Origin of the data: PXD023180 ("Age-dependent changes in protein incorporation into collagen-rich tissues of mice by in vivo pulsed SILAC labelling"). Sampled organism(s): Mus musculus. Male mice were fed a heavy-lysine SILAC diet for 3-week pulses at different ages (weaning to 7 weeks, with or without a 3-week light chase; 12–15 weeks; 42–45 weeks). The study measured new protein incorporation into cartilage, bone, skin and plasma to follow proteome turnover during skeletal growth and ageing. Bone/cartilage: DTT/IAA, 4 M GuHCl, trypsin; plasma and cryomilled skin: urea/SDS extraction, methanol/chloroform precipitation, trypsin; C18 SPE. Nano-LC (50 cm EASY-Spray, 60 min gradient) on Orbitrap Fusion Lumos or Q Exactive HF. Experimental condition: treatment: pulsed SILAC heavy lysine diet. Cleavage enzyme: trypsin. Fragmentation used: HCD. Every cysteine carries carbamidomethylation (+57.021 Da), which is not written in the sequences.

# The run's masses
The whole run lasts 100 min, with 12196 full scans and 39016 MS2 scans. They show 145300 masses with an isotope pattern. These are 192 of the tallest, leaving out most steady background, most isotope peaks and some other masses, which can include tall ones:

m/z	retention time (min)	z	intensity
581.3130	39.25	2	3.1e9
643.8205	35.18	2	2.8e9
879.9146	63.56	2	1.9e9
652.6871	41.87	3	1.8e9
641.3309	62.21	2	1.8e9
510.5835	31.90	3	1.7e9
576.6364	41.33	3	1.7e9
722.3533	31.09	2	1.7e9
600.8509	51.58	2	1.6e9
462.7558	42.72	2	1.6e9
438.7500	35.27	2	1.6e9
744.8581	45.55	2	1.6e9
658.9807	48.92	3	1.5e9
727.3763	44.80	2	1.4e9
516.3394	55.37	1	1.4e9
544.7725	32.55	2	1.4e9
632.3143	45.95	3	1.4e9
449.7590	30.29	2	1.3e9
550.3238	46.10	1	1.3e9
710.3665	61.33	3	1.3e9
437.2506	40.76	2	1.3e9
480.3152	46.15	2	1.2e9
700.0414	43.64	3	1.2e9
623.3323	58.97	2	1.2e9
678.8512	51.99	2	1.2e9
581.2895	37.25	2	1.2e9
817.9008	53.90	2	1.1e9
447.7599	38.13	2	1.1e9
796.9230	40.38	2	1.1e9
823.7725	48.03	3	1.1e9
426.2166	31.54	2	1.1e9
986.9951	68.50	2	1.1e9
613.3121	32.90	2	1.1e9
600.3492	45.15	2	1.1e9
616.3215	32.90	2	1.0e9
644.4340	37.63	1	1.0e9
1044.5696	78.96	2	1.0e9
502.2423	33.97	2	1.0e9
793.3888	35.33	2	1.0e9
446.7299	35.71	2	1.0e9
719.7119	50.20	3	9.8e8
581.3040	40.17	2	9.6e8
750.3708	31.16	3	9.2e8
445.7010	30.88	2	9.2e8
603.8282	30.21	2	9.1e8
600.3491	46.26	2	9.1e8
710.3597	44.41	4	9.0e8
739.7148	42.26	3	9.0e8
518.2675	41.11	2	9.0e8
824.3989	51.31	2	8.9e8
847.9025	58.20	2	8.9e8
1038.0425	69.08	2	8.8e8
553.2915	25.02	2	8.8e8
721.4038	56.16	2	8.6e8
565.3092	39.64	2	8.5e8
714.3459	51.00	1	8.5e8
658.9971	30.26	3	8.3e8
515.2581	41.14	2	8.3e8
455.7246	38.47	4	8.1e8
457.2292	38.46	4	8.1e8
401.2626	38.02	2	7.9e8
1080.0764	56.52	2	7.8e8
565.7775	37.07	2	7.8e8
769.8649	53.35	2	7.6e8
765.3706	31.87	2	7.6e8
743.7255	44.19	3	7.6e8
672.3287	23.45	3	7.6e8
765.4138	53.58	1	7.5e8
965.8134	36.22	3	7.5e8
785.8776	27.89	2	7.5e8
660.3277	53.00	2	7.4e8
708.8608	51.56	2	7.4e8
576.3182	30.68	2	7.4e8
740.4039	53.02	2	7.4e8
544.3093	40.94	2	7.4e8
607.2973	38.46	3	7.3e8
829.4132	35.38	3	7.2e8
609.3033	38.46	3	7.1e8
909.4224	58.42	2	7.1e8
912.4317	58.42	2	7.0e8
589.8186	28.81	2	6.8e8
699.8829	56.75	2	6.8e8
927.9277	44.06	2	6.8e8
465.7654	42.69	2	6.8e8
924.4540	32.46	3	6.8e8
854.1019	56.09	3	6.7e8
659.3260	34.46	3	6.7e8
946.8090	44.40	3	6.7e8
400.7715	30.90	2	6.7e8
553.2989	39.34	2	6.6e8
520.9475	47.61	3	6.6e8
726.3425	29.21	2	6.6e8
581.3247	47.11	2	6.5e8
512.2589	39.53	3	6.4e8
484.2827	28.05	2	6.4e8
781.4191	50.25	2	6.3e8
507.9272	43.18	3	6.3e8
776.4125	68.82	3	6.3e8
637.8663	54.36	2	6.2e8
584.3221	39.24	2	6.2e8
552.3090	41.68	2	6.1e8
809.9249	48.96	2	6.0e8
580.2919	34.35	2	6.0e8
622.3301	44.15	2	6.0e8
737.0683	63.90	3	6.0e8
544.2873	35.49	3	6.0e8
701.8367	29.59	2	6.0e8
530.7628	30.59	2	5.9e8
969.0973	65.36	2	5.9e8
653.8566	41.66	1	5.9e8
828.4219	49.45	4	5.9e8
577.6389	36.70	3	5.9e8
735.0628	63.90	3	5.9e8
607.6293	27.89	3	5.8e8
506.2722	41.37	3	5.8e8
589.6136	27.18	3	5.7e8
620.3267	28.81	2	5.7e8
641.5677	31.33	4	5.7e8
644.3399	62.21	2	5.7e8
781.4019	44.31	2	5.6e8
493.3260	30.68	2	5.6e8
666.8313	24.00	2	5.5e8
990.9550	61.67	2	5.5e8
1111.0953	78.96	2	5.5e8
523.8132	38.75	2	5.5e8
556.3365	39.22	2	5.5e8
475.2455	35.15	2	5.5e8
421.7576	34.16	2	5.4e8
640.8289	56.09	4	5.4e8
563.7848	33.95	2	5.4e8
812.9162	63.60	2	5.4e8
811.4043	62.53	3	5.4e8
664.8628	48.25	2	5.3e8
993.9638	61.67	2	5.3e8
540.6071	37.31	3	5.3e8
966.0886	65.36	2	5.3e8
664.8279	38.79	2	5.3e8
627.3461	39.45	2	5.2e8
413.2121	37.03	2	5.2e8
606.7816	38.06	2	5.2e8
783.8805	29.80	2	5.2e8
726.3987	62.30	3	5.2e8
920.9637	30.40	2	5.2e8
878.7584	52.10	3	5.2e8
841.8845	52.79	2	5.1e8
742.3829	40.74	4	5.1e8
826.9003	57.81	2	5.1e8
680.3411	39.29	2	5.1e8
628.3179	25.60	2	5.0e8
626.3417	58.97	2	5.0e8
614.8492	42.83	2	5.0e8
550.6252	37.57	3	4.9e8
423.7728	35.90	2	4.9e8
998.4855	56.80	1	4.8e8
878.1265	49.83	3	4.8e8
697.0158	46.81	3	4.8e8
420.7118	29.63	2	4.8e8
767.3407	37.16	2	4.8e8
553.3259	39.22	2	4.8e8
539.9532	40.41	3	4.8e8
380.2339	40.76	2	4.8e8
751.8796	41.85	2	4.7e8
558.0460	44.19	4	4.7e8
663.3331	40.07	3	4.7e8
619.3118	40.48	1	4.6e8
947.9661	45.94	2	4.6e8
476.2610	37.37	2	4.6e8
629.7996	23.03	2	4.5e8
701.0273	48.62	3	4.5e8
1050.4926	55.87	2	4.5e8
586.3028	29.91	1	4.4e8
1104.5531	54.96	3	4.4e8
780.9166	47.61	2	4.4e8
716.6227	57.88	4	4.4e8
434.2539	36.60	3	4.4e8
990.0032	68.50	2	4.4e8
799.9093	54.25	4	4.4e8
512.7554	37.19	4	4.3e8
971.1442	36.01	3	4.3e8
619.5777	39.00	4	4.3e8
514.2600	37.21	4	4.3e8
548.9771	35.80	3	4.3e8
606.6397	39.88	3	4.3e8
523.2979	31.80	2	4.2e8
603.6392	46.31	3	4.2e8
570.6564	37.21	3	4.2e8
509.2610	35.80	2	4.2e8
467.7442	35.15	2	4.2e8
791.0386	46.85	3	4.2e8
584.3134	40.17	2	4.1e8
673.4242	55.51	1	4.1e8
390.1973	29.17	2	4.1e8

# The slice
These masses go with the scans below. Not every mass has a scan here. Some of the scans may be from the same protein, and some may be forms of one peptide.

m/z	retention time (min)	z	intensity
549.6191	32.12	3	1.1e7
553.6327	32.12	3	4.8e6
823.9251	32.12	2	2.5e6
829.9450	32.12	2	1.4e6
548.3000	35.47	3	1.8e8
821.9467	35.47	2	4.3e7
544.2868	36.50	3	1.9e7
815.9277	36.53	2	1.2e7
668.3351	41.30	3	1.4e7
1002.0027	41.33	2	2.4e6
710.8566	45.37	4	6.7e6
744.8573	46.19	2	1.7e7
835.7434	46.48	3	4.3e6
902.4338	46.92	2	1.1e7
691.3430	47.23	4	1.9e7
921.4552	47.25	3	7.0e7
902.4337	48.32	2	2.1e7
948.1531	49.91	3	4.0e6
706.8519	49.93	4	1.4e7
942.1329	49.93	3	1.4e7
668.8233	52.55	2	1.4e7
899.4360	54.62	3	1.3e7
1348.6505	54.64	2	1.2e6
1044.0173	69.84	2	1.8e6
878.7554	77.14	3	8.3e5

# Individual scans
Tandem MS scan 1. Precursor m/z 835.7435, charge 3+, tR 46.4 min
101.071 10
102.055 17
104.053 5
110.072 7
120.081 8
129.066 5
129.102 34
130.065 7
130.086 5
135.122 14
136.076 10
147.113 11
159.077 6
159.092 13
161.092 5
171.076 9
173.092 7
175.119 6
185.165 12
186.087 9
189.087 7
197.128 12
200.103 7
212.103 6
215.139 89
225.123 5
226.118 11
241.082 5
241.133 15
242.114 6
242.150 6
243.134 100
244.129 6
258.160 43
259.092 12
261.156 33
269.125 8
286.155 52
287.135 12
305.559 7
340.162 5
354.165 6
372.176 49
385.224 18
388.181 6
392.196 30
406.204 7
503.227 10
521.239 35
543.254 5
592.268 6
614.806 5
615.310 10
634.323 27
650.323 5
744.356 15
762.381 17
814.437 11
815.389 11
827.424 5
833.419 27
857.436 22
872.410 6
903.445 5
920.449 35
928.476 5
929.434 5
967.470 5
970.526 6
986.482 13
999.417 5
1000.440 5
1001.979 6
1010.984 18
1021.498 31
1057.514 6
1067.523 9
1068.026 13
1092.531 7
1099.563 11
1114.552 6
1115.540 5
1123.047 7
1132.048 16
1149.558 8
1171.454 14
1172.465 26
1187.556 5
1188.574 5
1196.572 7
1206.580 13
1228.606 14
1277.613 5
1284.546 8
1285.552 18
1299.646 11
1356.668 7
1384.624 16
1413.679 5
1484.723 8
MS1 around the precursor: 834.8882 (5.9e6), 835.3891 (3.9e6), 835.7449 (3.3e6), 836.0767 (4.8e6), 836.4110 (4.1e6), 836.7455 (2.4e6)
Sequences that fit:
  LEEISERLEEAGGATSAQIEMNK - confident, 99%
Source protein: Myosin-1 (Myh1, Q5SX40) (or a close relative)
Identified fragments: 101.071 immonium Q; 102.055 immonium E; 104.053 immonium M; 129.066 int AG; 129.102 y_1-H2O; 130.086 y_1-NH3; 147.113 y_1; 159.077 int SA; 161.092 int TS-CO; 171.076 int TS-H2O; 173.092 int AT; 186.087 int AGG; 189.087 int TS; 200.103 int AQ; 215.139 a_2; 225.123 b_2-H2O; 241.082 int EE-H2O; 242.150 int QI; 243.134 b_2; 244.129 y_2-NH3; 259.092 int EE; 261.156 y_2; 269.125 int SAQ-H2O; 287.135 int SAQ; 354.165 b_3-H2O; 372.176 b_3; 388.181 int TSAQ; 392.196 y_3; 503.227 y_4-H2O; 521.239 y_4; 614.806 b_10^2+; 634.323 y_5; 650.323 b_11^2+; 762.381 y_6; 833.419 y_7; 857.436 b_7; 920.449 y_8; 967.470 y_18^2+; 970.526 b_8; 1001.979 y_19-H2O^2+; 1010.984 y_19^2+; 1021.498 y_9; 1057.514 b_20^2+; 1067.523 y_20^2+; 1068.026 y_20^2+ iso1; 1092.531 y_10; 1099.563 b_9; 1123.047 b_21^2+; 1132.048 y_21^2+; 1149.558 y_11; 1187.556 y_22-H2O^2+; 1188.574 y_12-H2O; 1196.572 y_22^2+; 1206.580 y_12; 1228.606 b_10; 1277.613 y_13; 1299.646 b_11; 1356.668 b_12; 1413.679 b_13; 1484.723 b_14

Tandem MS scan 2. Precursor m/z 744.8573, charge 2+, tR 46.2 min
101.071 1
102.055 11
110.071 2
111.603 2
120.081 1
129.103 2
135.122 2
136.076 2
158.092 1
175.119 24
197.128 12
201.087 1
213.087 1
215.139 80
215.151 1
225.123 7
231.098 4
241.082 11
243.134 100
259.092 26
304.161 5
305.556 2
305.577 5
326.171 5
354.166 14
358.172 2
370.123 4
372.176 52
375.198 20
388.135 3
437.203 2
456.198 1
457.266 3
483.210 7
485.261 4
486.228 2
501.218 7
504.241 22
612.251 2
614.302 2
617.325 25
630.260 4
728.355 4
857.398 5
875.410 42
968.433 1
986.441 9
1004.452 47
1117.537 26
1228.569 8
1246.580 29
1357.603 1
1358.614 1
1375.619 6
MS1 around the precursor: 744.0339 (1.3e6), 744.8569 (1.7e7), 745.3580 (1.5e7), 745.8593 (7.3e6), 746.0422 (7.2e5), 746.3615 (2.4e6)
Sequences that fit:
  IEELEEEIEAER - possible, 50%
  IEELEEELEAER - possible, 50%
Mass alone cannot separate the I and L versions.
Source protein: Myosin-1 (Myh1, Q5SX40) (or a close relative)
Identified fragments under the best match: 102.055 immonium E; 158.092 y_1-NH3; 175.119 y_1; 201.087 int EA; 215.139 a_2; 225.123 b_2-H2O; 231.098 int EE-CO; 241.082 int EE-H2O; 243.134 b_2; 259.092 int EE; 304.161 y_2; 354.166 b_3-H2O; 358.172 y_3-NH3; 370.123 int EEE-H2O; 372.176 b_3; 375.198 y_3; 388.135 int EEE; 457.266 a_4; 485.261 b_4; 486.228 y_4-H2O; 501.218 int EELE; 504.241 y_4; 614.302 b_5; 617.325 y_5; 728.355 y_6-H2O; 857.398 y_7-H2O; 875.410 y_7; 986.441 y_8-H2O; 1004.452 y_8; 1117.537 y_9; 1228.569 y_10-H2O; 1246.580 y_10; 1357.603 y_11-H2O; 1358.614 y_11-H2O iso1; 1375.619 y_11

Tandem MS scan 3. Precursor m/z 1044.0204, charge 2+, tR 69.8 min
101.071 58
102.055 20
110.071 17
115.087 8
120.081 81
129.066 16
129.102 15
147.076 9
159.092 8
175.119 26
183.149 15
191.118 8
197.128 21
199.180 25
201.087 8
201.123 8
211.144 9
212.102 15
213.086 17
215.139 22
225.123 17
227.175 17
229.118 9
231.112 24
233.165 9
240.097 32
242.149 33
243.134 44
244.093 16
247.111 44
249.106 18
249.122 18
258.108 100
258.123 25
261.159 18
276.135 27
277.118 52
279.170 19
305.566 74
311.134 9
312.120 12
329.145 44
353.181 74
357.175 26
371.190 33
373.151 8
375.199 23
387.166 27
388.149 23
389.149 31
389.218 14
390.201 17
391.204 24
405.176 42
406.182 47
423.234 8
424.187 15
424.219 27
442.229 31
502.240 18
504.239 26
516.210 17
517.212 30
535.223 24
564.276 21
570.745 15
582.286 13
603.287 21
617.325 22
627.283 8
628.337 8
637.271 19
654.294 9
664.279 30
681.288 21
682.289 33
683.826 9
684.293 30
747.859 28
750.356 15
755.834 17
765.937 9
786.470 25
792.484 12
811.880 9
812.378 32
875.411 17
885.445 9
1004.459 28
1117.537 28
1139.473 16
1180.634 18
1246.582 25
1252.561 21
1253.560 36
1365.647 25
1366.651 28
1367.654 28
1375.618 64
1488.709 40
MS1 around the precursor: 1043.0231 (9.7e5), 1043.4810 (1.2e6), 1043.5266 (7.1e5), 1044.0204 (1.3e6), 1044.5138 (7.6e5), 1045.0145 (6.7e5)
Sequences that fit:
  ELQARIEELEEEIEAER isolated at M+1 - possible, 50%
  ELQARIEELEEELEAER isolated at M+1 - possible, 50%
Mass alone cannot separate the I and L versions.
Source protein: Myosin-1 (Myh1, Q5SX40) (or a close relative)
Identified fragments under the best match: 101.071 immonium Q; 102.055 a_1; 175.119 y_1; 215.139 a_2; 225.123 b_2-H2O; 243.134 b_2; 353.181 b_3-H2O; 371.190 b_3; 375.199 y_3; 424.219 b_4-H2O; 442.229 b_4; 504.239 y_4; 617.325 y_5; 875.411 y_7; 1004.459 y_8; 1117.537 y_9; 1246.582 y_10; 1375.618 y_11; 1488.709 y_12

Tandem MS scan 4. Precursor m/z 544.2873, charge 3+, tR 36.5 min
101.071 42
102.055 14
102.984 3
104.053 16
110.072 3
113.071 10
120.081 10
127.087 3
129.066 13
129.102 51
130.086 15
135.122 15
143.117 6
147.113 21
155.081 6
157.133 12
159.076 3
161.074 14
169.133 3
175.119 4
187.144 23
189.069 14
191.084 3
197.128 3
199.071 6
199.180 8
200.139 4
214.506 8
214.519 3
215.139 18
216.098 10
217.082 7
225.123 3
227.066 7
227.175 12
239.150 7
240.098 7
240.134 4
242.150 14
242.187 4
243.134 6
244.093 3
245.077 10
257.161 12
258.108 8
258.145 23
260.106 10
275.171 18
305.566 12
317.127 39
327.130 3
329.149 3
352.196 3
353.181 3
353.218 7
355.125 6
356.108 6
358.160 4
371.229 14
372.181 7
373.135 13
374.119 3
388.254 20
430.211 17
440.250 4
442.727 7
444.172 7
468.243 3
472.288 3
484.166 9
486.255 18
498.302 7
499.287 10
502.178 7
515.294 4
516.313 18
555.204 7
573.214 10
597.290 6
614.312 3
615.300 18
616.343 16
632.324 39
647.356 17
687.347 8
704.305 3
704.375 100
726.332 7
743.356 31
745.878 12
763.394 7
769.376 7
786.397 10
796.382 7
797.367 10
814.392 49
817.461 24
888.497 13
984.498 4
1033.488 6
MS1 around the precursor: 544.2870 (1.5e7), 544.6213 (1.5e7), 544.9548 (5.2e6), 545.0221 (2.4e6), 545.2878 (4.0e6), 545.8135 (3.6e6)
Sequences that fit:
  KIEDEQALGMQLQK - confident, 99%
Source protein: Myosin-1 (Myh1, Q5SX40) (or a close relative)
Identified fragments: 101.071 immonium Q; 102.055 immonium E; 104.053 immonium M; 129.102 y_1-H2O; 130.086 y_1-NH3; 147.113 y_1; 161.074 int GM-CO; 189.069 int GM; 215.139 int IE-CO; 217.082 int ED-CO; 225.123 int IE-H2O; 227.066 int ED-H2O; 240.098 int EQ-H2O; 242.150 int QL; 242.187 b_2; 243.134 int IE; 245.077 int ED; 257.161 y_2-H2O; 258.108 int EQ; 258.145 y_2-NH3; 260.106 int MQ; 275.171 y_2; 317.127 int GMQ; 353.218 b_3-H2O; 355.125 int DEQ-H2O; 356.108 int EDE-H2O; 358.160 int IED; 371.229 b_3; 372.181 b_6^2+; 373.135 int DEQ; 374.119 int EDE; 388.254 y_3; 430.211 int LGMQ; 444.172 int DEQA; 468.243 b_4-H2O; 486.255 b_4; 498.302 y_4-H2O; 499.287 y_4-NH3; 502.178 int EDEQ; 516.313 y_4; 597.290 b_5-H2O; 615.300 b_5; 647.356 y_5; 687.347 y_6-NH3; 704.375 y_6; 726.332 b_6-NH3; 743.356 b_6; 786.397 a_7; 796.382 b_7-H2O; 797.367 b_7-NH3; 814.392 b_7; 817.461 y_7; 888.497 y_8; 984.498 b_9

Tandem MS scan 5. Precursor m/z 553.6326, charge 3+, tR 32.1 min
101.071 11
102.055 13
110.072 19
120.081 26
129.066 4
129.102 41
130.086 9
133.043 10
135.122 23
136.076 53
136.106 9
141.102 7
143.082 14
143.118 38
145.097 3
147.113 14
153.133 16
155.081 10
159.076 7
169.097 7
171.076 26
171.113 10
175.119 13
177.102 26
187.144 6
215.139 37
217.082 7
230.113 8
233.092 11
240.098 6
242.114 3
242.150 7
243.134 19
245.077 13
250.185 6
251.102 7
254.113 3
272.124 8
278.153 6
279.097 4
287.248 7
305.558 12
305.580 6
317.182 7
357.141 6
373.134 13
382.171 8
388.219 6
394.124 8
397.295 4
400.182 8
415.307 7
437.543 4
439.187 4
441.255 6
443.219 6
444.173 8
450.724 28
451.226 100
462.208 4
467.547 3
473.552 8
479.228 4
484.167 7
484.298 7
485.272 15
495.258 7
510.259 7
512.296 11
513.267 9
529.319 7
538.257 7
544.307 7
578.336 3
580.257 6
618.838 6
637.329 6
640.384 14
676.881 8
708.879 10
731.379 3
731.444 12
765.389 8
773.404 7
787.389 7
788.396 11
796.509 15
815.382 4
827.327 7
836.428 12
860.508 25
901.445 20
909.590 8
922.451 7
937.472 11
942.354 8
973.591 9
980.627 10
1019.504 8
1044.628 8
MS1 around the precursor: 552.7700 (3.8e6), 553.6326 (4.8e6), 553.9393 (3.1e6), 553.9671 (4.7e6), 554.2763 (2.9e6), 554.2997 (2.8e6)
Sequences that fit:
  IEDEQALGM(ox)QLQK(+6)K(+6) - probable, 90%
Source protein: Myosin-1 (Myh1, Q5SX40) (or a close relative)
Identified fragments: 101.071 immonium Q; 102.055 immonium E; 135.122 y_1-H2O; 136.106 y_1-NH3; 153.133 y_1; 215.139 a_2; 243.134 b_2; 287.248 y_2; 397.295 y_3-H2O; 415.307 y_3; 578.336 y_10-NH3^2+; 676.881 y_12-CH4SO^2+; 708.879 y_12^2+; 773.404 y_13^2+; 796.509 y_7-CH4SO; 860.508 y_7; 909.590 y_8-CH4SO; 973.591 y_8; 980.627 y_9-CH4SO; 1044.628 y_9

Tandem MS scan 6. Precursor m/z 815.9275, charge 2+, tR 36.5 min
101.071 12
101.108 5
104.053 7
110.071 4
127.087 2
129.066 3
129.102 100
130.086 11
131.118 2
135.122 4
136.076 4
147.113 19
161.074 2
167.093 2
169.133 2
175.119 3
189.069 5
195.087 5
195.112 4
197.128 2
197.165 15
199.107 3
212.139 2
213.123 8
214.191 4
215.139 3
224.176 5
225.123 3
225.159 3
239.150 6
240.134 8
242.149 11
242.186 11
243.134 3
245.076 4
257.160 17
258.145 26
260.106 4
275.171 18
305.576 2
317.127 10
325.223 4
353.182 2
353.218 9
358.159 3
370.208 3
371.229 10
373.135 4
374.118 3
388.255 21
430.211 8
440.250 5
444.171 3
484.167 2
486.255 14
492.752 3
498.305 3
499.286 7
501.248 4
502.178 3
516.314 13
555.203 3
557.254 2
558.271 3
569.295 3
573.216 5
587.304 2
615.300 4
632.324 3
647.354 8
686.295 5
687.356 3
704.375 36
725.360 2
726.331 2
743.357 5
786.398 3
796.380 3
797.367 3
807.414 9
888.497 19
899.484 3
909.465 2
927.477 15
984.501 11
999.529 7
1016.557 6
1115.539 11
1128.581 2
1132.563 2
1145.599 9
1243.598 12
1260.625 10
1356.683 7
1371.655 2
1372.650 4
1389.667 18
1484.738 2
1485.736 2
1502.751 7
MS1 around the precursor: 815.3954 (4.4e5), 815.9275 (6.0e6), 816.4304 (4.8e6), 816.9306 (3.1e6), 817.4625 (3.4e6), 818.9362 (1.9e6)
The same neutral mass as scan 4, at another charge and at about the same time. Shared peaks include that scan's b_9, y_1, y_2, y_3, y_4, y_5, y_6 and y_8.
Sequences that fit:
  KIEDEQALGMQLQK - confident, 99%
Source protein: Myosin-1 (Myh1, Q5SX40) (or a close relative)
Identified fragments: 101.071 immonium Q; 101.108 a_1; 104.053 immonium M; 129.102 y_1-H2O; 130.086 y_1-NH3; 147.113 y_1; 161.074 int GM-CO; 189.069 int GM; 214.191 a_2; 215.139 int IE-CO; 224.176 b_2-H2O; 225.123 int IE-H2O; 225.159 b_2-NH3; 242.149 int QL; 242.186 b_2; 243.134 int IE; 245.076 int ED; 257.160 y_2-H2O; 258.145 y_2-NH3; 260.106 int MQ; 275.171 y_2; 317.127 int GMQ; 353.218 b_3-H2O; 358.159 int IED; 370.208 int QLQ; 371.229 b_3; 373.135 int DEQ; 374.118 int EDE; 388.255 y_3; 430.211 int LGMQ; 444.171 int DEQA; 486.255 b_4; 492.752 b_9^2+; 498.305 y_4-H2O; 499.286 y_4-NH3; 501.248 int MQLQ; 502.178 int EDEQ; 516.314 y_4; 558.271 b_10^2+; 587.304 a_5; 615.300 b_5; 647.354 y_5; 687.356 y_6-NH3; 704.375 y_6; 726.331 b_6-NH3; 743.357 b_6; 796.380 b_7-H2O; 797.367 b_7-NH3; 807.414 precursor-NH3^2+; 888.497 y_8; 899.484 a_8; 909.465 b_8-H2O; 927.477 b_8; 984.501 b_9; 999.529 y_9-NH3; 1016.557 y_9; 1115.539 b_10; 1128.581 y_10-NH3; 1145.599 y_10; 1243.598 b_11; 1260.625 y_11; 1356.683 b_12; 1371.655 y_12-H2O; 1372.650 y_12-NH3; 1389.667 y_12; 1484.738 b_13; 1485.736 y_13-NH3; 1502.751 y_13

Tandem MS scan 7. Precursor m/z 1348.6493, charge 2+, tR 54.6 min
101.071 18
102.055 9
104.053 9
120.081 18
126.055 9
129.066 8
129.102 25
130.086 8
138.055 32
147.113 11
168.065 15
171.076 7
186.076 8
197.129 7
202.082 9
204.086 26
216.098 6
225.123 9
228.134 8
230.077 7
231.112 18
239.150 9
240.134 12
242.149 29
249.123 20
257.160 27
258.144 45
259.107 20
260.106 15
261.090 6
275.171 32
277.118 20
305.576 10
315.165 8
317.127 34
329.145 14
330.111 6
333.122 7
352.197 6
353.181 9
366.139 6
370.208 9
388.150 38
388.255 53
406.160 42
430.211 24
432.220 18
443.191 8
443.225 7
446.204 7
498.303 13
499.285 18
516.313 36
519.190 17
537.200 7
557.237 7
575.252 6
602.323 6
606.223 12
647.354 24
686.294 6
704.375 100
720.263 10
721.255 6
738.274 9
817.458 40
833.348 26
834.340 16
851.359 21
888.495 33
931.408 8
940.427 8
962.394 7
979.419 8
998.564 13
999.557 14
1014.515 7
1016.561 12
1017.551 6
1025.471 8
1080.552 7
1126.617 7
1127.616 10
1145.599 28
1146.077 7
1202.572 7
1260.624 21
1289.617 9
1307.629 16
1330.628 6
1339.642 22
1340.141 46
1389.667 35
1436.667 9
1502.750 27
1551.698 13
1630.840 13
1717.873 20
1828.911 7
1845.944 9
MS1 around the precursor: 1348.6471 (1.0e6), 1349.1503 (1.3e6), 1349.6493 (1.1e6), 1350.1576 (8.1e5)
Compared with scan 6, this peptide measures about 1065.44 Da heavier. The peaks in common include scan 6's y_5, y_6, y_8, y_9, y_10, y_11, y_12 and y_13. Moved by the same mass, divided by the ion's charge: that scan's b_2 to 1307.629 (b_11 here), b_3 to 1436.667 (b_12 here), b_4 to 1551.698 (b_13 here), b_9^2+ to 1025.471 (b_18^2+ here).
Sequences that fit:
  EFEMSNLQSKIEDEQALGMQLQK - confident, 99%
Source protein: Myosin-1 (Myh1, Q5SX40) (or a close relative)
Identified fragments: 101.071 immonium Q; 102.055 a_1; 104.053 immonium M; 120.081 immonium F; 129.102 y_1-H2O; 130.086 y_1-NH3; 147.113 y_1; 202.082 int SN; 216.098 int QS; 228.134 int NL; 242.149 int LQ; 249.123 a_2; 257.160 y_2-H2O; 258.144 y_2-NH3; 259.107 b_2-H2O; 260.106 int MQ; 261.090 int EM; 275.171 y_2; 277.118 b_2; 315.165 int SNL; 317.127 int GMQ; 329.145 int EQA; 333.122 int MSN; 370.208 int QLQ; 388.150 b_3-H2O; 388.255 y_3; 406.160 b_3; 430.211 int LGMQ; 443.225 int SNLQ; 446.204 int MSNL; 498.303 y_4-H2O; 499.285 y_4-NH3; 516.313 y_4; 519.190 b_4-H2O; 537.200 b_4; 606.223 b_5-H2O; 647.354 y_5; 704.375 y_6; 720.263 b_6-H2O; 721.255 b_6-NH3; 738.274 b_6; 817.458 y_7; 833.348 b_7-H2O; 834.340 b_7-NH3; 851.359 b_7; 888.495 y_8; 931.408 b_16-H2O^2+; 940.427 b_16^2+; 962.394 b_8-NH3; 979.419 b_8; 1016.561 y_9; 1025.471 b_18^2+; 1080.552 y_19^2+; 1145.599 y_10; 1146.077 y_20^2+; 1260.624 y_11; 1289.617 b_11-H2O; 1307.629 b_11; 1339.642 precursor-H2O^2+; 1340.141 precursor-NH3^2+; 1389.667 y_12; 1436.667 b_12; 1502.750 y_13; 1551.698 b_13; 1630.840 y_14; 1717.873 y_15; 1828.911 y_16-NH3; 1845.944 y_16

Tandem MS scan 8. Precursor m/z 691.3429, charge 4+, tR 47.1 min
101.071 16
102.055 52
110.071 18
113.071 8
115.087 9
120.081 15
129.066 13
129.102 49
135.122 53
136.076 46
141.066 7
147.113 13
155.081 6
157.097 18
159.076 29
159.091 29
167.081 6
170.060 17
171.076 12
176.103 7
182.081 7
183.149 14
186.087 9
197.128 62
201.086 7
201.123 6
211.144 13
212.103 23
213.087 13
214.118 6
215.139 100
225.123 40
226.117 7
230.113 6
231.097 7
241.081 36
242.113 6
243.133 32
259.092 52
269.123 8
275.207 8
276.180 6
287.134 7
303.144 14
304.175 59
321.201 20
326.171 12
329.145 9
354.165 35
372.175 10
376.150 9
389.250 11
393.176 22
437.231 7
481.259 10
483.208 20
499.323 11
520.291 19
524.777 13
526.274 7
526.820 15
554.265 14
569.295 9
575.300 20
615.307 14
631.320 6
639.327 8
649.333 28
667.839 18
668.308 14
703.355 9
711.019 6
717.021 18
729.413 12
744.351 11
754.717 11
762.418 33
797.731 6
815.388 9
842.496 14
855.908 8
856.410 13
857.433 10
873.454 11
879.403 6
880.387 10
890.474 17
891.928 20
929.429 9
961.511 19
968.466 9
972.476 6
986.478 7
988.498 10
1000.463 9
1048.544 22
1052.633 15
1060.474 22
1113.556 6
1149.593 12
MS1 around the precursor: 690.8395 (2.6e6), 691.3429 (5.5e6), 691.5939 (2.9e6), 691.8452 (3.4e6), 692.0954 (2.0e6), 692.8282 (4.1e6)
Sequences that fit:
  ELEEISERLEEAGGATSAQIEMNKK - confident, 99%
Source protein: Myosin-1 (Myh1, Q5SX40) (or a close relative)
Identified fragments: 101.071 immonium Q; 102.055 a_1; 129.102 y_1-H2O; 147.113 y_1; 186.087 int AGG; 212.103 int GAT-H2O; 215.139 a_2; 225.123 b_2-H2O; 230.113 int GAT; 243.133 b_2; 269.123 int SAQ-H2O; 275.207 y_2; 287.134 int SAQ; 354.165 b_3-H2O; 372.175 b_3; 389.250 y_3; 437.231 y_7-NH3^2+; 481.259 y_8^2+; 483.208 b_4-H2O; 520.291 y_4; 524.777 y_9^2+; 575.300 y_10^2+; 631.320 y_5-H2O; 639.327 y_12^2+; 649.333 y_5; 667.839 y_13^2+; 703.355 y_14^2+; 717.021 y_20^3+; 754.717 y_21^3+; 762.418 y_6; 797.731 y_22^3+; 873.454 y_7-NH3; 890.474 y_7; 961.511 y_8; 968.466 b_8-H2O; 986.478 b_8; 1048.544 y_9; 1149.593 y_10

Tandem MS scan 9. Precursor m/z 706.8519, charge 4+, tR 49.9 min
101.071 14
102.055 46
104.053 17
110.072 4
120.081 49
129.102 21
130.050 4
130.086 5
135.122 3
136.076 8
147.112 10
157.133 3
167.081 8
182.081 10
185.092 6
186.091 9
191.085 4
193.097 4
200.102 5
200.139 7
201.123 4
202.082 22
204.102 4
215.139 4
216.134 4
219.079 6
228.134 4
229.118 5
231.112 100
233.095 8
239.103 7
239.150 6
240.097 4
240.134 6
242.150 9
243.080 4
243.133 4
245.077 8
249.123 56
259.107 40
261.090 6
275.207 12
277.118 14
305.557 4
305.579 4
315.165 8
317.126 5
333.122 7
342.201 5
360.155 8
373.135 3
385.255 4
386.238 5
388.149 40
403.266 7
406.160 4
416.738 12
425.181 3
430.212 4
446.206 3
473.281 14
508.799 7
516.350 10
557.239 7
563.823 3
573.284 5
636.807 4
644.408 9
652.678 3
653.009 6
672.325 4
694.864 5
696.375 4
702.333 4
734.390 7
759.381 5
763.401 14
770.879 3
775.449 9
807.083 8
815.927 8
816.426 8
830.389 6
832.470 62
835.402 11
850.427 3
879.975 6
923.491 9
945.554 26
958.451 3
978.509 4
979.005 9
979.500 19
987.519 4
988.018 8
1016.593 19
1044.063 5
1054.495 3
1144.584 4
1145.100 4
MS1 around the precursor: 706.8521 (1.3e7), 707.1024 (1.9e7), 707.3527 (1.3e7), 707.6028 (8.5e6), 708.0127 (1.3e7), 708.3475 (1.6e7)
Against scan 7, the neutral mass is about 128.09 Da heavier. The peaks in common include that scan's b_2, b_3 and y_1. Shifted by that mass: that scan's y_2 to 403.266 (y_3 here), y_3 to 516.350 (y_4 here), y_4 to 644.408 (y_5 here), y_5 to 775.449 (y_6 here), y_6 to 832.470 (y_7 here).
Sequences that fit:
  EFEMSNLQSKIEDEQALGMQLQKK - confident, 99%
Source protein: Myosin-1 (Myh1, Q5SX40) (or a close relative)
Identified fragments: 101.071 immonium Q; 102.055 a_1; 104.053 immonium M; 120.081 immonium F; 129.102 y_1-H2O; 130.086 y_1-NH3; 147.112 y_1; 191.085 int MS-CO; 200.102 int QA; 200.139 int NL-CO; 202.082 int SN; 215.139 int IE-CO; 216.134 int SK; 219.079 int MS; 228.134 int NL; 233.095 int EM-CO; 242.150 int LQ; 243.080 int EM-H2O; 243.133 int IE; 245.077 int ED; 249.123 a_2; 259.107 b_2-H2O; 261.090 int EM; 275.207 y_2; 277.118 b_2; 315.165 int SNL; 317.126 int GMQ; 333.122 int MSN; 373.135 int DEQ; 385.255 y_3-H2O; 386.238 y_3-NH3; 388.149 b_3-H2O; 403.266 y_3; 406.160 b_3; 416.738 y_7^2+; 430.212 int LGMQ; 446.206 int MSNL; 473.281 y_8^2+; 508.799 y_9^2+; 516.350 y_4; 644.408 y_5; 694.864 y_12^2+; 696.375 y_18^3+; 734.390 y_19^3+; 759.381 y_13^2+; 763.401 y_20^3+; 775.449 y_6; 807.083 y_21^3+; 815.927 y_14^2+; 816.426 y_14^2+ iso1; 832.470 y_7; 879.975 y_15^2+; 923.491 y_16^2+; 945.554 y_8; 978.509 y_17-H2O^2+; 979.005 y_17-NH3^2+; 979.500 y_17-NH3^2+ iso1; 987.519 y_17^2+; 988.018 y_17^2+ iso1; 1016.593 y_9; 1044.063 y_18^2+

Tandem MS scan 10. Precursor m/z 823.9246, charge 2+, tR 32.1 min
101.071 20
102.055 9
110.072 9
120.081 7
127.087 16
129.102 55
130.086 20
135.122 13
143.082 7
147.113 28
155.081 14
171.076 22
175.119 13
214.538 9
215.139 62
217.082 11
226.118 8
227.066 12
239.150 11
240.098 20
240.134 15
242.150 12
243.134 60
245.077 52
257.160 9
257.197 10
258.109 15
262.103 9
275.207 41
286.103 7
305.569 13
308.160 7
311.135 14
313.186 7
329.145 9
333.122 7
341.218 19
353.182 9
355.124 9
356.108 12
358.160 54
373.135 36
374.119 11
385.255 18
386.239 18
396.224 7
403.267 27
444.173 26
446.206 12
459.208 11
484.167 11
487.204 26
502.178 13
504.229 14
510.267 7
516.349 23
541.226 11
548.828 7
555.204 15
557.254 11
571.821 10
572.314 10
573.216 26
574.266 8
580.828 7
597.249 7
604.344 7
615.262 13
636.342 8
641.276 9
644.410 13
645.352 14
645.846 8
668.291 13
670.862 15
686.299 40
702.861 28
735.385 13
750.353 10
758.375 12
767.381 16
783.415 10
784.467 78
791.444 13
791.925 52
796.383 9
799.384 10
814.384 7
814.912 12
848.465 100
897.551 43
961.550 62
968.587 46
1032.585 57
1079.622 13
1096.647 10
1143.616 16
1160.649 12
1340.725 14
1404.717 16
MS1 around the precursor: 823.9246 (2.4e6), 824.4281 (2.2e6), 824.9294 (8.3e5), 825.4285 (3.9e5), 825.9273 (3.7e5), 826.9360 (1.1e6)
Relative to scan 5, the neutral mass is about 12.04 Da lighter. Shared peaks include scan 5's b_2. Moved by the same mass: scan 5's y_2 to 275.207, y_3 to 403.267, y_7 to 848.465, y_8 to 961.550, y_9 to 1032.585.
Sequences that fit:
  IEDEQALGM(ox)QLQKK - confident, 99%
Source protein: Myosin-1 (Myh1, Q5SX40) (or a close relative)
Identified fragments: 101.071 immonium Q; 102.055 immonium E; 129.102 y_1-H2O; 130.086 y_1-NH3; 147.113 y_1; 215.139 a_2; 217.082 int ED-CO; 227.066 int ED-H2O; 240.098 int EQ-H2O; 242.150 int QL; 243.134 b_2; 245.077 int ED; 257.160 int QK; 257.197 y_2-H2O; 258.109 int EQ; 275.207 y_2; 311.135 int EQA-H2O; 313.186 int QAL; 329.145 int EQA; 333.122 int GM(ox)Q; 355.124 int DEQ-H2O; 356.108 int EDE-H2O; 358.160 b_3; 373.135 int DEQ; 374.119 int EDE; 385.255 y_3-H2O; 386.239 y_3-NH3; 403.267 y_3; 444.173 int DEQA; 446.206 int LGM(ox)Q; 459.208 a_4; 487.204 b_4; 502.178 int EDEQ; 516.349 y_4; 548.828 y_10-CH4SO^2+; 572.314 y_10-NH3^2+; 580.828 y_10^2+; 597.249 b_5-H2O; 615.262 b_5; 636.342 y_11-H2O^2+; 644.410 y_5; 645.352 y_11^2+; 668.291 b_6-H2O; 670.862 y_12-CH4SO^2+; 686.299 b_6; 702.861 y_12^2+; 735.385 y_13-CH4SO^2+; 758.375 y_13-H2O^2+; 767.381 y_13^2+; 784.467 y_7-CH4SO; 791.444 y_6; 791.925 precursor-CH4SO^2+; 799.384 b_7; 814.912 precursor-H2O^2+; 848.465 y_7; 897.551 y_8-CH4SO; 961.550 y_8; 968.587 y_9-CH4SO; 1032.585 y_9; 1096.647 y_10-CH4SO; 1143.616 y_10-NH3; 1160.649 y_10; 1404.717 y_12

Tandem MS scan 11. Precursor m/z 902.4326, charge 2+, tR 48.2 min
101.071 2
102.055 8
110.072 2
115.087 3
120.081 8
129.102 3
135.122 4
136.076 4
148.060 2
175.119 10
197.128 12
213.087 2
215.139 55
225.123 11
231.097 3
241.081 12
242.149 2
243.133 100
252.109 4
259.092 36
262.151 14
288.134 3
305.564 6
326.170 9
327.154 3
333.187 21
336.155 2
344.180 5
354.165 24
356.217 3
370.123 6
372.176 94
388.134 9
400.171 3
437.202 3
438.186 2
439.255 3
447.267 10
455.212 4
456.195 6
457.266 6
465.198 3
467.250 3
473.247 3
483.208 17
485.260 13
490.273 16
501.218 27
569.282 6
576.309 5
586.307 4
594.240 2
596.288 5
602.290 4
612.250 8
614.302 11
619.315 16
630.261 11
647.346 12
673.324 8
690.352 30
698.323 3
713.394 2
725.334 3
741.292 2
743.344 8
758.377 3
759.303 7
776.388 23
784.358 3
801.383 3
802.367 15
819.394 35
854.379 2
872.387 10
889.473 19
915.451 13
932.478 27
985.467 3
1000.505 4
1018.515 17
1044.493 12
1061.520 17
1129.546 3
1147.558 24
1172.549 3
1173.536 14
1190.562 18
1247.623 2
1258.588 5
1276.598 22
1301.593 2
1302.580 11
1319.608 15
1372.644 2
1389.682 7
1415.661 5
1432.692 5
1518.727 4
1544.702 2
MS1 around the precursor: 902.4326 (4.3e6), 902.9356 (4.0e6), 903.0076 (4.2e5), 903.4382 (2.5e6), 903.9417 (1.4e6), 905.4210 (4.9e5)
Sequences that fit:
  IEELEEEIEAER(cit)ASR - probable, 90%
Source protein: Myosin-1 (Myh1, Q5SX40) (or a close relative)
Identified fragments: 102.055 immonium E; 175.119 y_1; 215.139 a_2; 225.123 b_2-H2O; 231.097 int EE-CO; 241.081 int EE-H2O; 243.133 b_2; 259.092 int EE; 262.151 y_2; 333.187 y_3; 344.180 a_3; 354.165 b_3-H2O; 370.123 int EEE-H2O; 372.176 b_3; 388.134 int EEE; 457.266 a_4; 467.250 b_4-H2O; 473.247 y_4-NH3; 485.260 b_4; 490.273 y_4; 501.218 int EELE; 586.307 a_5; 596.288 b_5-H2O; 602.290 y_5-NH3; 614.302 b_5; 619.315 y_5; 673.324 y_6-NH3; 690.352 y_6; 725.334 b_6-H2O; 743.344 b_6; 801.383 y_7-H2O; 802.367 y_7-NH3; 819.394 y_7; 854.379 b_7-H2O; 872.387 b_7; 915.451 y_8-NH3; 932.478 y_8; 985.467 b_8; 1044.493 y_9-NH3; 1061.520 y_9; 1172.549 y_10-H2O; 1173.536 y_10-NH3; 1190.562 y_10; 1301.593 y_11-H2O; 1302.580 y_11-NH3; 1319.608 y_11; 1415.661 y_12-NH3; 1432.692 y_12; 1544.702 y_13-NH3

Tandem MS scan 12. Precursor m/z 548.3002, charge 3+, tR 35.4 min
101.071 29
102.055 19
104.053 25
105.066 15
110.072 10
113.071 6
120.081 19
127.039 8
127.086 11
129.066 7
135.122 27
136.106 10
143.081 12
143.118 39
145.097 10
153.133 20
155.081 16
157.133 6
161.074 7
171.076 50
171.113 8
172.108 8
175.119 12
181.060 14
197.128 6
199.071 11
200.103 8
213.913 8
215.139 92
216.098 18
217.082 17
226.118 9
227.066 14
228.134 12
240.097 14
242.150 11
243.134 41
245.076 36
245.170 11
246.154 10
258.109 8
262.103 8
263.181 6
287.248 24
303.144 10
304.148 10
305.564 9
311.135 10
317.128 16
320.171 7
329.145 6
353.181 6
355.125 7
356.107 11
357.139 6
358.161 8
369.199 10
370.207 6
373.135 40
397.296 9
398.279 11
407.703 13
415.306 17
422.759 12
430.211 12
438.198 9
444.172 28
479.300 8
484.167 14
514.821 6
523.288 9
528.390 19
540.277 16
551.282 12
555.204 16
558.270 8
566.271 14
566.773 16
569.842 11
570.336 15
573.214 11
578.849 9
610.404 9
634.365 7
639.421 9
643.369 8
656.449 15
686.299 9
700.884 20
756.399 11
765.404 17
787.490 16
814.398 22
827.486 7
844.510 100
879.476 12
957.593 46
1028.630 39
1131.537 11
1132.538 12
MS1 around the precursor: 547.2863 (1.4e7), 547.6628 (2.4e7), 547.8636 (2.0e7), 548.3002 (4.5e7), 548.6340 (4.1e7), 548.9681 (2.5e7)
Against scan 5, the neutral mass is about 16.00 Da lighter. The peaks in common include scan 5's b_2, y_1, y_2 and y_3. Shifted by that mass, divided by the ion's charge: scan 5's y_7 to 844.510, y_8 to 957.593, y_9 to 1028.630, y_12^2+ to 700.884, y_13^2+ to 765.404.
Sequences that fit:
  IEDEQALGMQLQK(+6)K(+6) - confident, 99%
Source protein: Myosin-1 (Myh1, Q5SX40) (or a close relative)
Identified fragments: 101.071 immonium Q; 102.055 immonium E; 104.053 immonium M; 135.122 y_1-H2O; 136.106 y_1-NH3; 153.133 y_1; 215.139 a_2; 242.150 int ALG; 243.134 b_2; 287.248 y_2; 311.135 int EQA-H2O; 317.128 int GMQ; 329.145 int EQA; 355.125 int DEQ-H2O; 358.161 b_3; 370.207 int QLQ; 373.135 int DEQ; 397.296 y_3-H2O; 398.279 y_3-NH3; 415.306 y_3; 422.759 y_7^2+; 430.211 int LGMQ; 444.172 int DEQA; 479.300 y_8^2+; 514.821 y_9^2+; 528.390 y_4; 570.336 y_10-NH3^2+; 578.849 y_10^2+; 634.365 y_11-H2O^2+; 639.421 y_5-NH3; 643.369 y_11^2+; 656.449 y_5; 686.299 b_6; 700.884 y_12^2+; 756.399 y_13-H2O^2+; 765.404 y_13^2+; 787.490 y_6; 827.486 y_7-NH3; 844.510 y_7; 957.593 y_8; 1028.630 y_9

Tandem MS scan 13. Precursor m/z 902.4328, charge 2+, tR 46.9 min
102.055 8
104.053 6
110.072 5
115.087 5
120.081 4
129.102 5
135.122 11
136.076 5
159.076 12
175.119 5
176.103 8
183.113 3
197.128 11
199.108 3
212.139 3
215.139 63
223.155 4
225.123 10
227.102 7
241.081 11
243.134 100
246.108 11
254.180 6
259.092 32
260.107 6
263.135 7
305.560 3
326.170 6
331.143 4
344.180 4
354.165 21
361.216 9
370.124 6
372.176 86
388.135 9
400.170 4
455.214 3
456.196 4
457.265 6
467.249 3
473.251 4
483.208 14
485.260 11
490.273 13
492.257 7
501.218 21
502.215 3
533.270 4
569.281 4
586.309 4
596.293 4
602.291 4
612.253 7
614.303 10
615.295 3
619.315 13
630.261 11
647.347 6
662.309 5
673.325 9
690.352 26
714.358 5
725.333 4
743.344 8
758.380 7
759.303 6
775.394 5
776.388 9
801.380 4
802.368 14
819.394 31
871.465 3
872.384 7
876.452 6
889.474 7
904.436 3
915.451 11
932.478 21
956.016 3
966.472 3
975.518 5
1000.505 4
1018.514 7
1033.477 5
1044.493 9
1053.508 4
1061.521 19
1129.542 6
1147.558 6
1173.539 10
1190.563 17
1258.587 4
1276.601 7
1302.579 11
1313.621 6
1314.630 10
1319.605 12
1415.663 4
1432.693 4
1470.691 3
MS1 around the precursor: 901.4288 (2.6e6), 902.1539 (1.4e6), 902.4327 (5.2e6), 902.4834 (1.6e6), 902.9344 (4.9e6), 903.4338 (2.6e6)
The same precursor as scan 11. A modification may sit on another residue here, which would move the fragments between the two sites. Shared peaks include scan 11's y_5, y_6, y_7, y_8, y_9, y_10, y_11 and y_12.
Sequences that fit:
  IEELEEEIEAERASR(cit) - probable, 90%
Source protein: Myosin-1 (Myh1, Q5SX40) (or a close relative)
Identified fragments: 102.055 immonium E; 159.076 y_1-NH3; 176.103 y_1; 215.139 a_2; 225.123 b_2-H2O; 241.081 int EE-H2O; 243.134 b_2; 246.108 y_2-NH3; 259.092 int EE; 263.135 y_2; 344.180 a_3; 354.165 b_3-H2O; 370.124 int EEE-H2O; 372.176 b_3; 388.135 int EEE; 457.265 a_4; 467.249 b_4-H2O; 485.260 b_4; 490.273 y_4; 501.218 int EELE; 586.309 a_5; 596.293 b_5-H2O; 602.291 y_5-NH3; 614.303 b_5; 619.315 y_5; 673.325 y_6-NH3; 690.352 y_6; 725.333 b_6-H2O; 743.344 b_6; 801.380 y_7-H2O; 802.368 y_7-NH3; 819.394 y_7; 872.384 b_7; 915.451 y_8-NH3; 932.478 y_8; 1044.493 y_9-NH3; 1061.521 y_9; 1173.539 y_10-NH3; 1190.563 y_10; 1302.579 y_11-NH3; 1319.605 y_11; 1415.663 y_12-NH3; 1432.693 y_12; 1470.691 b_12

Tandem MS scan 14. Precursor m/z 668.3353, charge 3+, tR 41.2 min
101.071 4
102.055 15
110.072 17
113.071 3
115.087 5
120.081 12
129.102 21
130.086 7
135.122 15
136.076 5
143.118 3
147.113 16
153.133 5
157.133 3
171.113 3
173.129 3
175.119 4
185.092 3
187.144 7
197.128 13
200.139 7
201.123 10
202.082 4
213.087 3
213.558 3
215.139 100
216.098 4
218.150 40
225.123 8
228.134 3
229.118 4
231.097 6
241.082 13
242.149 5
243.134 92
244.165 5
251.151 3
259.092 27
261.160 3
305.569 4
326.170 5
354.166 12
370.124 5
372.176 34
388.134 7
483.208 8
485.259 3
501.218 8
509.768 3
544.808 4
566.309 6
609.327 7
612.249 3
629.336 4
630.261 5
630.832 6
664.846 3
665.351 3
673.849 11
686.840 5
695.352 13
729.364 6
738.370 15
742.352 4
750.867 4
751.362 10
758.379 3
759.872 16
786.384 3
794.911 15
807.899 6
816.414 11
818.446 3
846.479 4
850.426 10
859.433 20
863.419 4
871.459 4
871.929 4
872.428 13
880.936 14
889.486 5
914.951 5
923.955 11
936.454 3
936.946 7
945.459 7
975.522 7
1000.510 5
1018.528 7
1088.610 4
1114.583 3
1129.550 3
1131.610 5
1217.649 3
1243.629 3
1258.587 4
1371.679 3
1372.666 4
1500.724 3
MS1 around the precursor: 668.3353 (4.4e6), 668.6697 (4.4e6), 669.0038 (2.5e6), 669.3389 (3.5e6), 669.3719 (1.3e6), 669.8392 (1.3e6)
Compared with scan 13, this peptide measures about 199.13 Da heavier. The peaks in common include that scan's b_2, b_3 and b_4. Moved by the same mass: that scan's y_5 to 818.446 (y_7 here), y_6 to 889.486 (y_8 here), y_7 to 1018.528 (y_9 here), y_8 to 1131.610 (y_10 here).
Sequences that fit:
  IEELEEEIEAERASR(cit)AK - probable, 90%
Source protein: Myosin-1 (Myh1, Q5SX40) (or a close relative)
Identified fragments: 102.055 immonium E; 129.102 y_1-H2O; 130.086 y_1-NH3; 147.113 y_1; 200.139 y_2-H2O; 201.123 y_2-NH3; 215.139 a_2; 218.150 y_2; 225.123 b_2-H2O; 231.097 int EE-CO; 241.082 int EE-H2O; 243.134 b_2; 259.092 int EE; 354.166 b_3-H2O; 370.124 int EEE-H2O; 372.176 b_3; 388.134 int EEE; 485.259 b_4; 501.218 int EELE; 509.768 y_9^2+; 566.309 y_10^2+; 630.832 y_11^2+; 686.840 y_12-NH3^2+; 695.352 y_12^2+; 750.867 y_13-H2O^2+; 751.362 y_13-NH3^2+; 759.872 y_13^2+; 807.899 y_14-NH3^2+; 816.414 y_14^2+; 818.446 y_7; 871.929 y_15-H2O^2+; 872.428 y_15-NH3^2+; 880.936 y_15^2+; 889.486 y_8; 936.454 y_16-H2O^2+; 936.946 y_16-NH3^2+; 945.459 y_16^2+; 1000.510 y_9-H2O; 1018.528 y_9; 1114.583 y_10-NH3; 1131.610 y_10; 1243.629 y_11-NH3; 1371.679 y_12-H2O; 1372.666 y_12-NH3; 1500.724 y_13-H2O

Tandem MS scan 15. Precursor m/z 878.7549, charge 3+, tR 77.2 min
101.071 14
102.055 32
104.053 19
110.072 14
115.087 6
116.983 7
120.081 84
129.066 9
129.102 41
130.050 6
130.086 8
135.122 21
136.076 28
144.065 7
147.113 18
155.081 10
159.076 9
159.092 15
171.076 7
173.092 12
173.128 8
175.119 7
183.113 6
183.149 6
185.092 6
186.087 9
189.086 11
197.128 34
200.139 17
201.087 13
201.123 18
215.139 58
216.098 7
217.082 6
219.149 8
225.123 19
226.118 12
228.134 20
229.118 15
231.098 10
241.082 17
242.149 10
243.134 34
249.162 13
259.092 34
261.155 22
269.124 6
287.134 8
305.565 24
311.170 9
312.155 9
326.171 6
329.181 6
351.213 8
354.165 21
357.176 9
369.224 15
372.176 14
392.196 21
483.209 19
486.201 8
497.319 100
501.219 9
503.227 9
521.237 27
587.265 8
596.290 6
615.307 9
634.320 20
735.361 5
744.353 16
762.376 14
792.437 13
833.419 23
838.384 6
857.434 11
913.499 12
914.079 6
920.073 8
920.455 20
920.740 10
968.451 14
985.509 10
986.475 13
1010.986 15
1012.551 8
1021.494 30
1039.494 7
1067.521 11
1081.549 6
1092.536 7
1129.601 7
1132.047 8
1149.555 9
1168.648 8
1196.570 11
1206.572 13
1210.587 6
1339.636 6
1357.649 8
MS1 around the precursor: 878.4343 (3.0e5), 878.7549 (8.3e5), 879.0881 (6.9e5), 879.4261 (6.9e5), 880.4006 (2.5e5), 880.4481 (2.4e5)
Against scan 8, the neutral mass is about 128.10 Da lighter. The peaks in common include that scan's b_2, b_3, b_8 and y_1. Moved by the same mass: that scan's y_3 to 261.155 (y_2 here), y_4 to 392.196 (y_3 here), y_5 to 521.237 (y_4 here), y_6 to 634.320 (y_5 here), y_7 to 762.376 (y_6 here).
Sequences that fit:
  ELEEISERLEEAGGATSAQIEMNK - confident, 99%
Source protein: Myosin-1 (Myh1, Q5SX40) (or a close relative)
Identified fragments: 101.071 immonium Q; 102.055 a_1; 104.053 immonium M; 129.102 y_1-H2O; 130.086 y_1-NH3; 147.113 y_1; 186.087 int AGG; 215.139 a_2; 225.123 b_2-H2O; 243.134 b_2; 261.155 y_2; 269.124 int SAQ-H2O; 287.134 int SAQ; 354.165 b_3-H2O; 372.176 b_3; 392.196 y_3; 483.209 b_4-H2O; 501.219 b_4; 503.227 y_4-H2O; 521.237 y_4; 596.290 b_5-H2O; 634.320 y_5; 762.376 y_6; 833.419 y_7; 920.455 y_8; 986.475 b_8; 1010.986 y_19^2+; 1021.494 y_9; 1067.521 y_20^2+; 1081.549 b_9-H2O; 1092.536 y_10; 1132.047 y_21^2+; 1149.555 y_11; 1196.570 y_22^2+; 1206.572 y_12; 1210.587 b_10-H2O; 1339.636 b_11-H2O; 1357.649 b_11

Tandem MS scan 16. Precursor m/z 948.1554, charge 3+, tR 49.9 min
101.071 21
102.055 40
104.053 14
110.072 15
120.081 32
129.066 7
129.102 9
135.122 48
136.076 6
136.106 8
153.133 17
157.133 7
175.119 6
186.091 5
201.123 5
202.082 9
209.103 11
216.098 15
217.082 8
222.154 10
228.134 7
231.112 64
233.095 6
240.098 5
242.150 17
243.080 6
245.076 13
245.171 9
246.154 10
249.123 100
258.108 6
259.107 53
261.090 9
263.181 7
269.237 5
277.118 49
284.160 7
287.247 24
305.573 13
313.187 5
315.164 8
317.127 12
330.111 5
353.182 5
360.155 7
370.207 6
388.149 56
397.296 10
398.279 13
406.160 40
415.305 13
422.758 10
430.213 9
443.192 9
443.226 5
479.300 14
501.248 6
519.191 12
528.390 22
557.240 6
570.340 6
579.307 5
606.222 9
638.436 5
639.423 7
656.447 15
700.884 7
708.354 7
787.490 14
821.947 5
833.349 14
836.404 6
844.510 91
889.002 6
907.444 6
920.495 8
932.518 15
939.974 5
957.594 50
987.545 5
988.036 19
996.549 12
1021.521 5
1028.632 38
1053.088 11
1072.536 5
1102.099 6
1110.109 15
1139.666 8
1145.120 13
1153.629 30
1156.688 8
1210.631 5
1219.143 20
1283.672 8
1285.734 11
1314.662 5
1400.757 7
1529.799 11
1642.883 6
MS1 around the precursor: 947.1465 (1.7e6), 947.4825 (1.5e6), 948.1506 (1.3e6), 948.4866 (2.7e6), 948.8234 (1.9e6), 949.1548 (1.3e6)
Compared with scan 9, the neutral mass is about 18.07 Da heavier. The peaks in common include scan 9's b_2 and b_3. Shifted by that mass, divided by the ion's charge: that scan's y_15^2+ to 889.002, y_16^2+ to 932.518, y_17^2+ to 996.549, y_18^2+ to 1053.088.
Sequences that fit:
  EFEMSNLQSK(+6)IEDEQALGMQLQK(+6)K(+6) - confident, 99%
Source protein: Myosin-1 (Myh1, Q5SX40) (or a close relative)
Identified fragments: 101.071 immonium Q; 102.055 a_1; 104.053 immonium M; 120.081 immonium F; 135.122 y_1-H2O; 136.106 y_1-NH3; 153.133 y_1; 202.082 int SN; 216.098 int QS; 217.082 int ED-CO; 222.154 int SK(+6); 228.134 int NL; 233.095 int EM-CO; 240.098 int EQ-H2O; 242.150 int LQ; 243.080 int EM-H2O; 245.076 int ED; 249.123 a_2; 258.108 int EQ; 259.107 b_2-H2O; 261.090 int EM; 263.181 int QK(+6); 269.237 y_2-H2O; 277.118 b_2; 287.247 y_2; 313.187 int QAL; 315.164 int SNL; 317.127 int GMQ; 370.207 int QLQ; 388.149 b_3-H2O; 397.296 y_3-H2O; 398.279 y_3-NH3; 406.160 b_3; 415.305 y_3; 422.758 y_7^2+; 430.213 int LGMQ; 443.226 int SNLQ; 479.300 y_8^2+; 501.248 int MQLQ; 519.191 b_4-H2O; 528.390 y_4; 570.340 y_10-NH3^2+; 606.222 b_5-H2O; 639.423 y_5-NH3; 656.447 y_5; 700.884 y_12^2+; 787.490 y_6; 821.947 y_14^2+; 833.349 b_7-H2O; 844.510 y_7; 889.002 y_15^2+; 932.518 y_16^2+; 957.594 y_8; 987.545 y_17-H2O^2+; 988.036 y_17-NH3^2+; 996.549 y_17^2+; 1028.632 y_9; 1053.088 y_18^2+; 1110.109 y_19^2+; 1139.666 y_10-NH3; 1145.120 y_20-NH3^2+; 1153.629 y_20^2+; 1156.688 y_10; 1210.631 y_21-NH3^2+; 1219.143 y_21^2+; 1283.672 y_22^2+; 1285.734 y_11; 1400.757 y_12; 1529.799 y_13; 1642.883 y_14

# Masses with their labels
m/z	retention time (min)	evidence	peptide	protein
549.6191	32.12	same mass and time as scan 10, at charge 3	IEDEQALGM(ox)QLQKK	Myh1 (or a close relative)
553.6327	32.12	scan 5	IEDEQALGM(ox)QLQK(+6)K(+6)	Myh1 (or a close relative)
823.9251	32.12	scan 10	IEDEQALGM(ox)QLQKK	Myh1 (or a close relative)
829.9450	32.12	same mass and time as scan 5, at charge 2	IEDEQALGM(ox)QLQK(+6)K(+6)	Myh1 (or a close relative)
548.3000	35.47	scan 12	IEDEQALGMQLQK(+6)K(+6)	Myh1 (or a close relative)
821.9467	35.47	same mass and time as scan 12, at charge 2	IEDEQALGMQLQK(+6)K(+6)	Myh1 (or a close relative)
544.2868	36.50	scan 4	KIEDEQALGMQLQK	Myh1 (or a close relative)
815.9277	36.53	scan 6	KIEDEQALGMQLQK	Myh1 (or a close relative)
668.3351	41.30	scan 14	IEELEEEIEAERASR(cit)AK	Myh1 (or a close relative)
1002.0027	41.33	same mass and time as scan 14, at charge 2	IEELEEEIEAERASR(cit)AK	Myh1 (or a close relative)
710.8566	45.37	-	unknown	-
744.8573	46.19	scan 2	IEELEEEIEAER (I or L uncertain)	Myh1 (or a close relative)
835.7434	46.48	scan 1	LEEISERLEEAGGATSAQIEMNK	Myh1 (or a close relative)
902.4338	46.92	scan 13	IEELEEEIEAERASR(cit)	Myh1 (or a close relative)
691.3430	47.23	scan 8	ELEEISERLEEAGGATSAQIEMNKK	Myh1 (or a close relative)
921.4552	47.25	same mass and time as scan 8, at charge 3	ELEEISERLEEAGGATSAQIEMNKK	Myh1 (or a close relative)
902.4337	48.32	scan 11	IEELEEEIEAER(cit)ASR	Myh1 (or a close relative)
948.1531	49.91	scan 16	EFEMSNLQSK(+6)IEDEQALGMQLQK(+6)K(+6)	Myh1 (or a close relative)
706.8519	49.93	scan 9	EFEMSNLQSKIEDEQALGMQLQKK	Myh1 (or a close relative)
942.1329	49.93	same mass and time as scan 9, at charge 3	EFEMSNLQSKIEDEQALGMQLQKK	Myh1 (or a close relative)
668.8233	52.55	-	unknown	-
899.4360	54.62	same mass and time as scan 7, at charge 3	EFEMSNLQSKIEDEQALGMQLQK	Myh1 (or a close relative)
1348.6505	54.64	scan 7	EFEMSNLQSKIEDEQALGMQLQK	Myh1 (or a close relative)
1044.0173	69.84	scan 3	ELQARIEELEEEIEAER isolated at M+1 (I or L uncertain)	Myh1 (or a close relative)
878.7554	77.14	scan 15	ELEEISERLEEAGGATSAQIEMNK	Myh1 (or a close relative)

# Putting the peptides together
- Scans 1, 2, 3, 4, 5, 6, 7, 8, 9, 10, 11, 12, 13, 14, 15 and 16: 11 peptides of Myosin-1 (Myh1, Q5SX40). These scans cover residues 1091-1114, 1117-1138 and 1149-1173 of its 1942 residues. Each could also come from a close relative.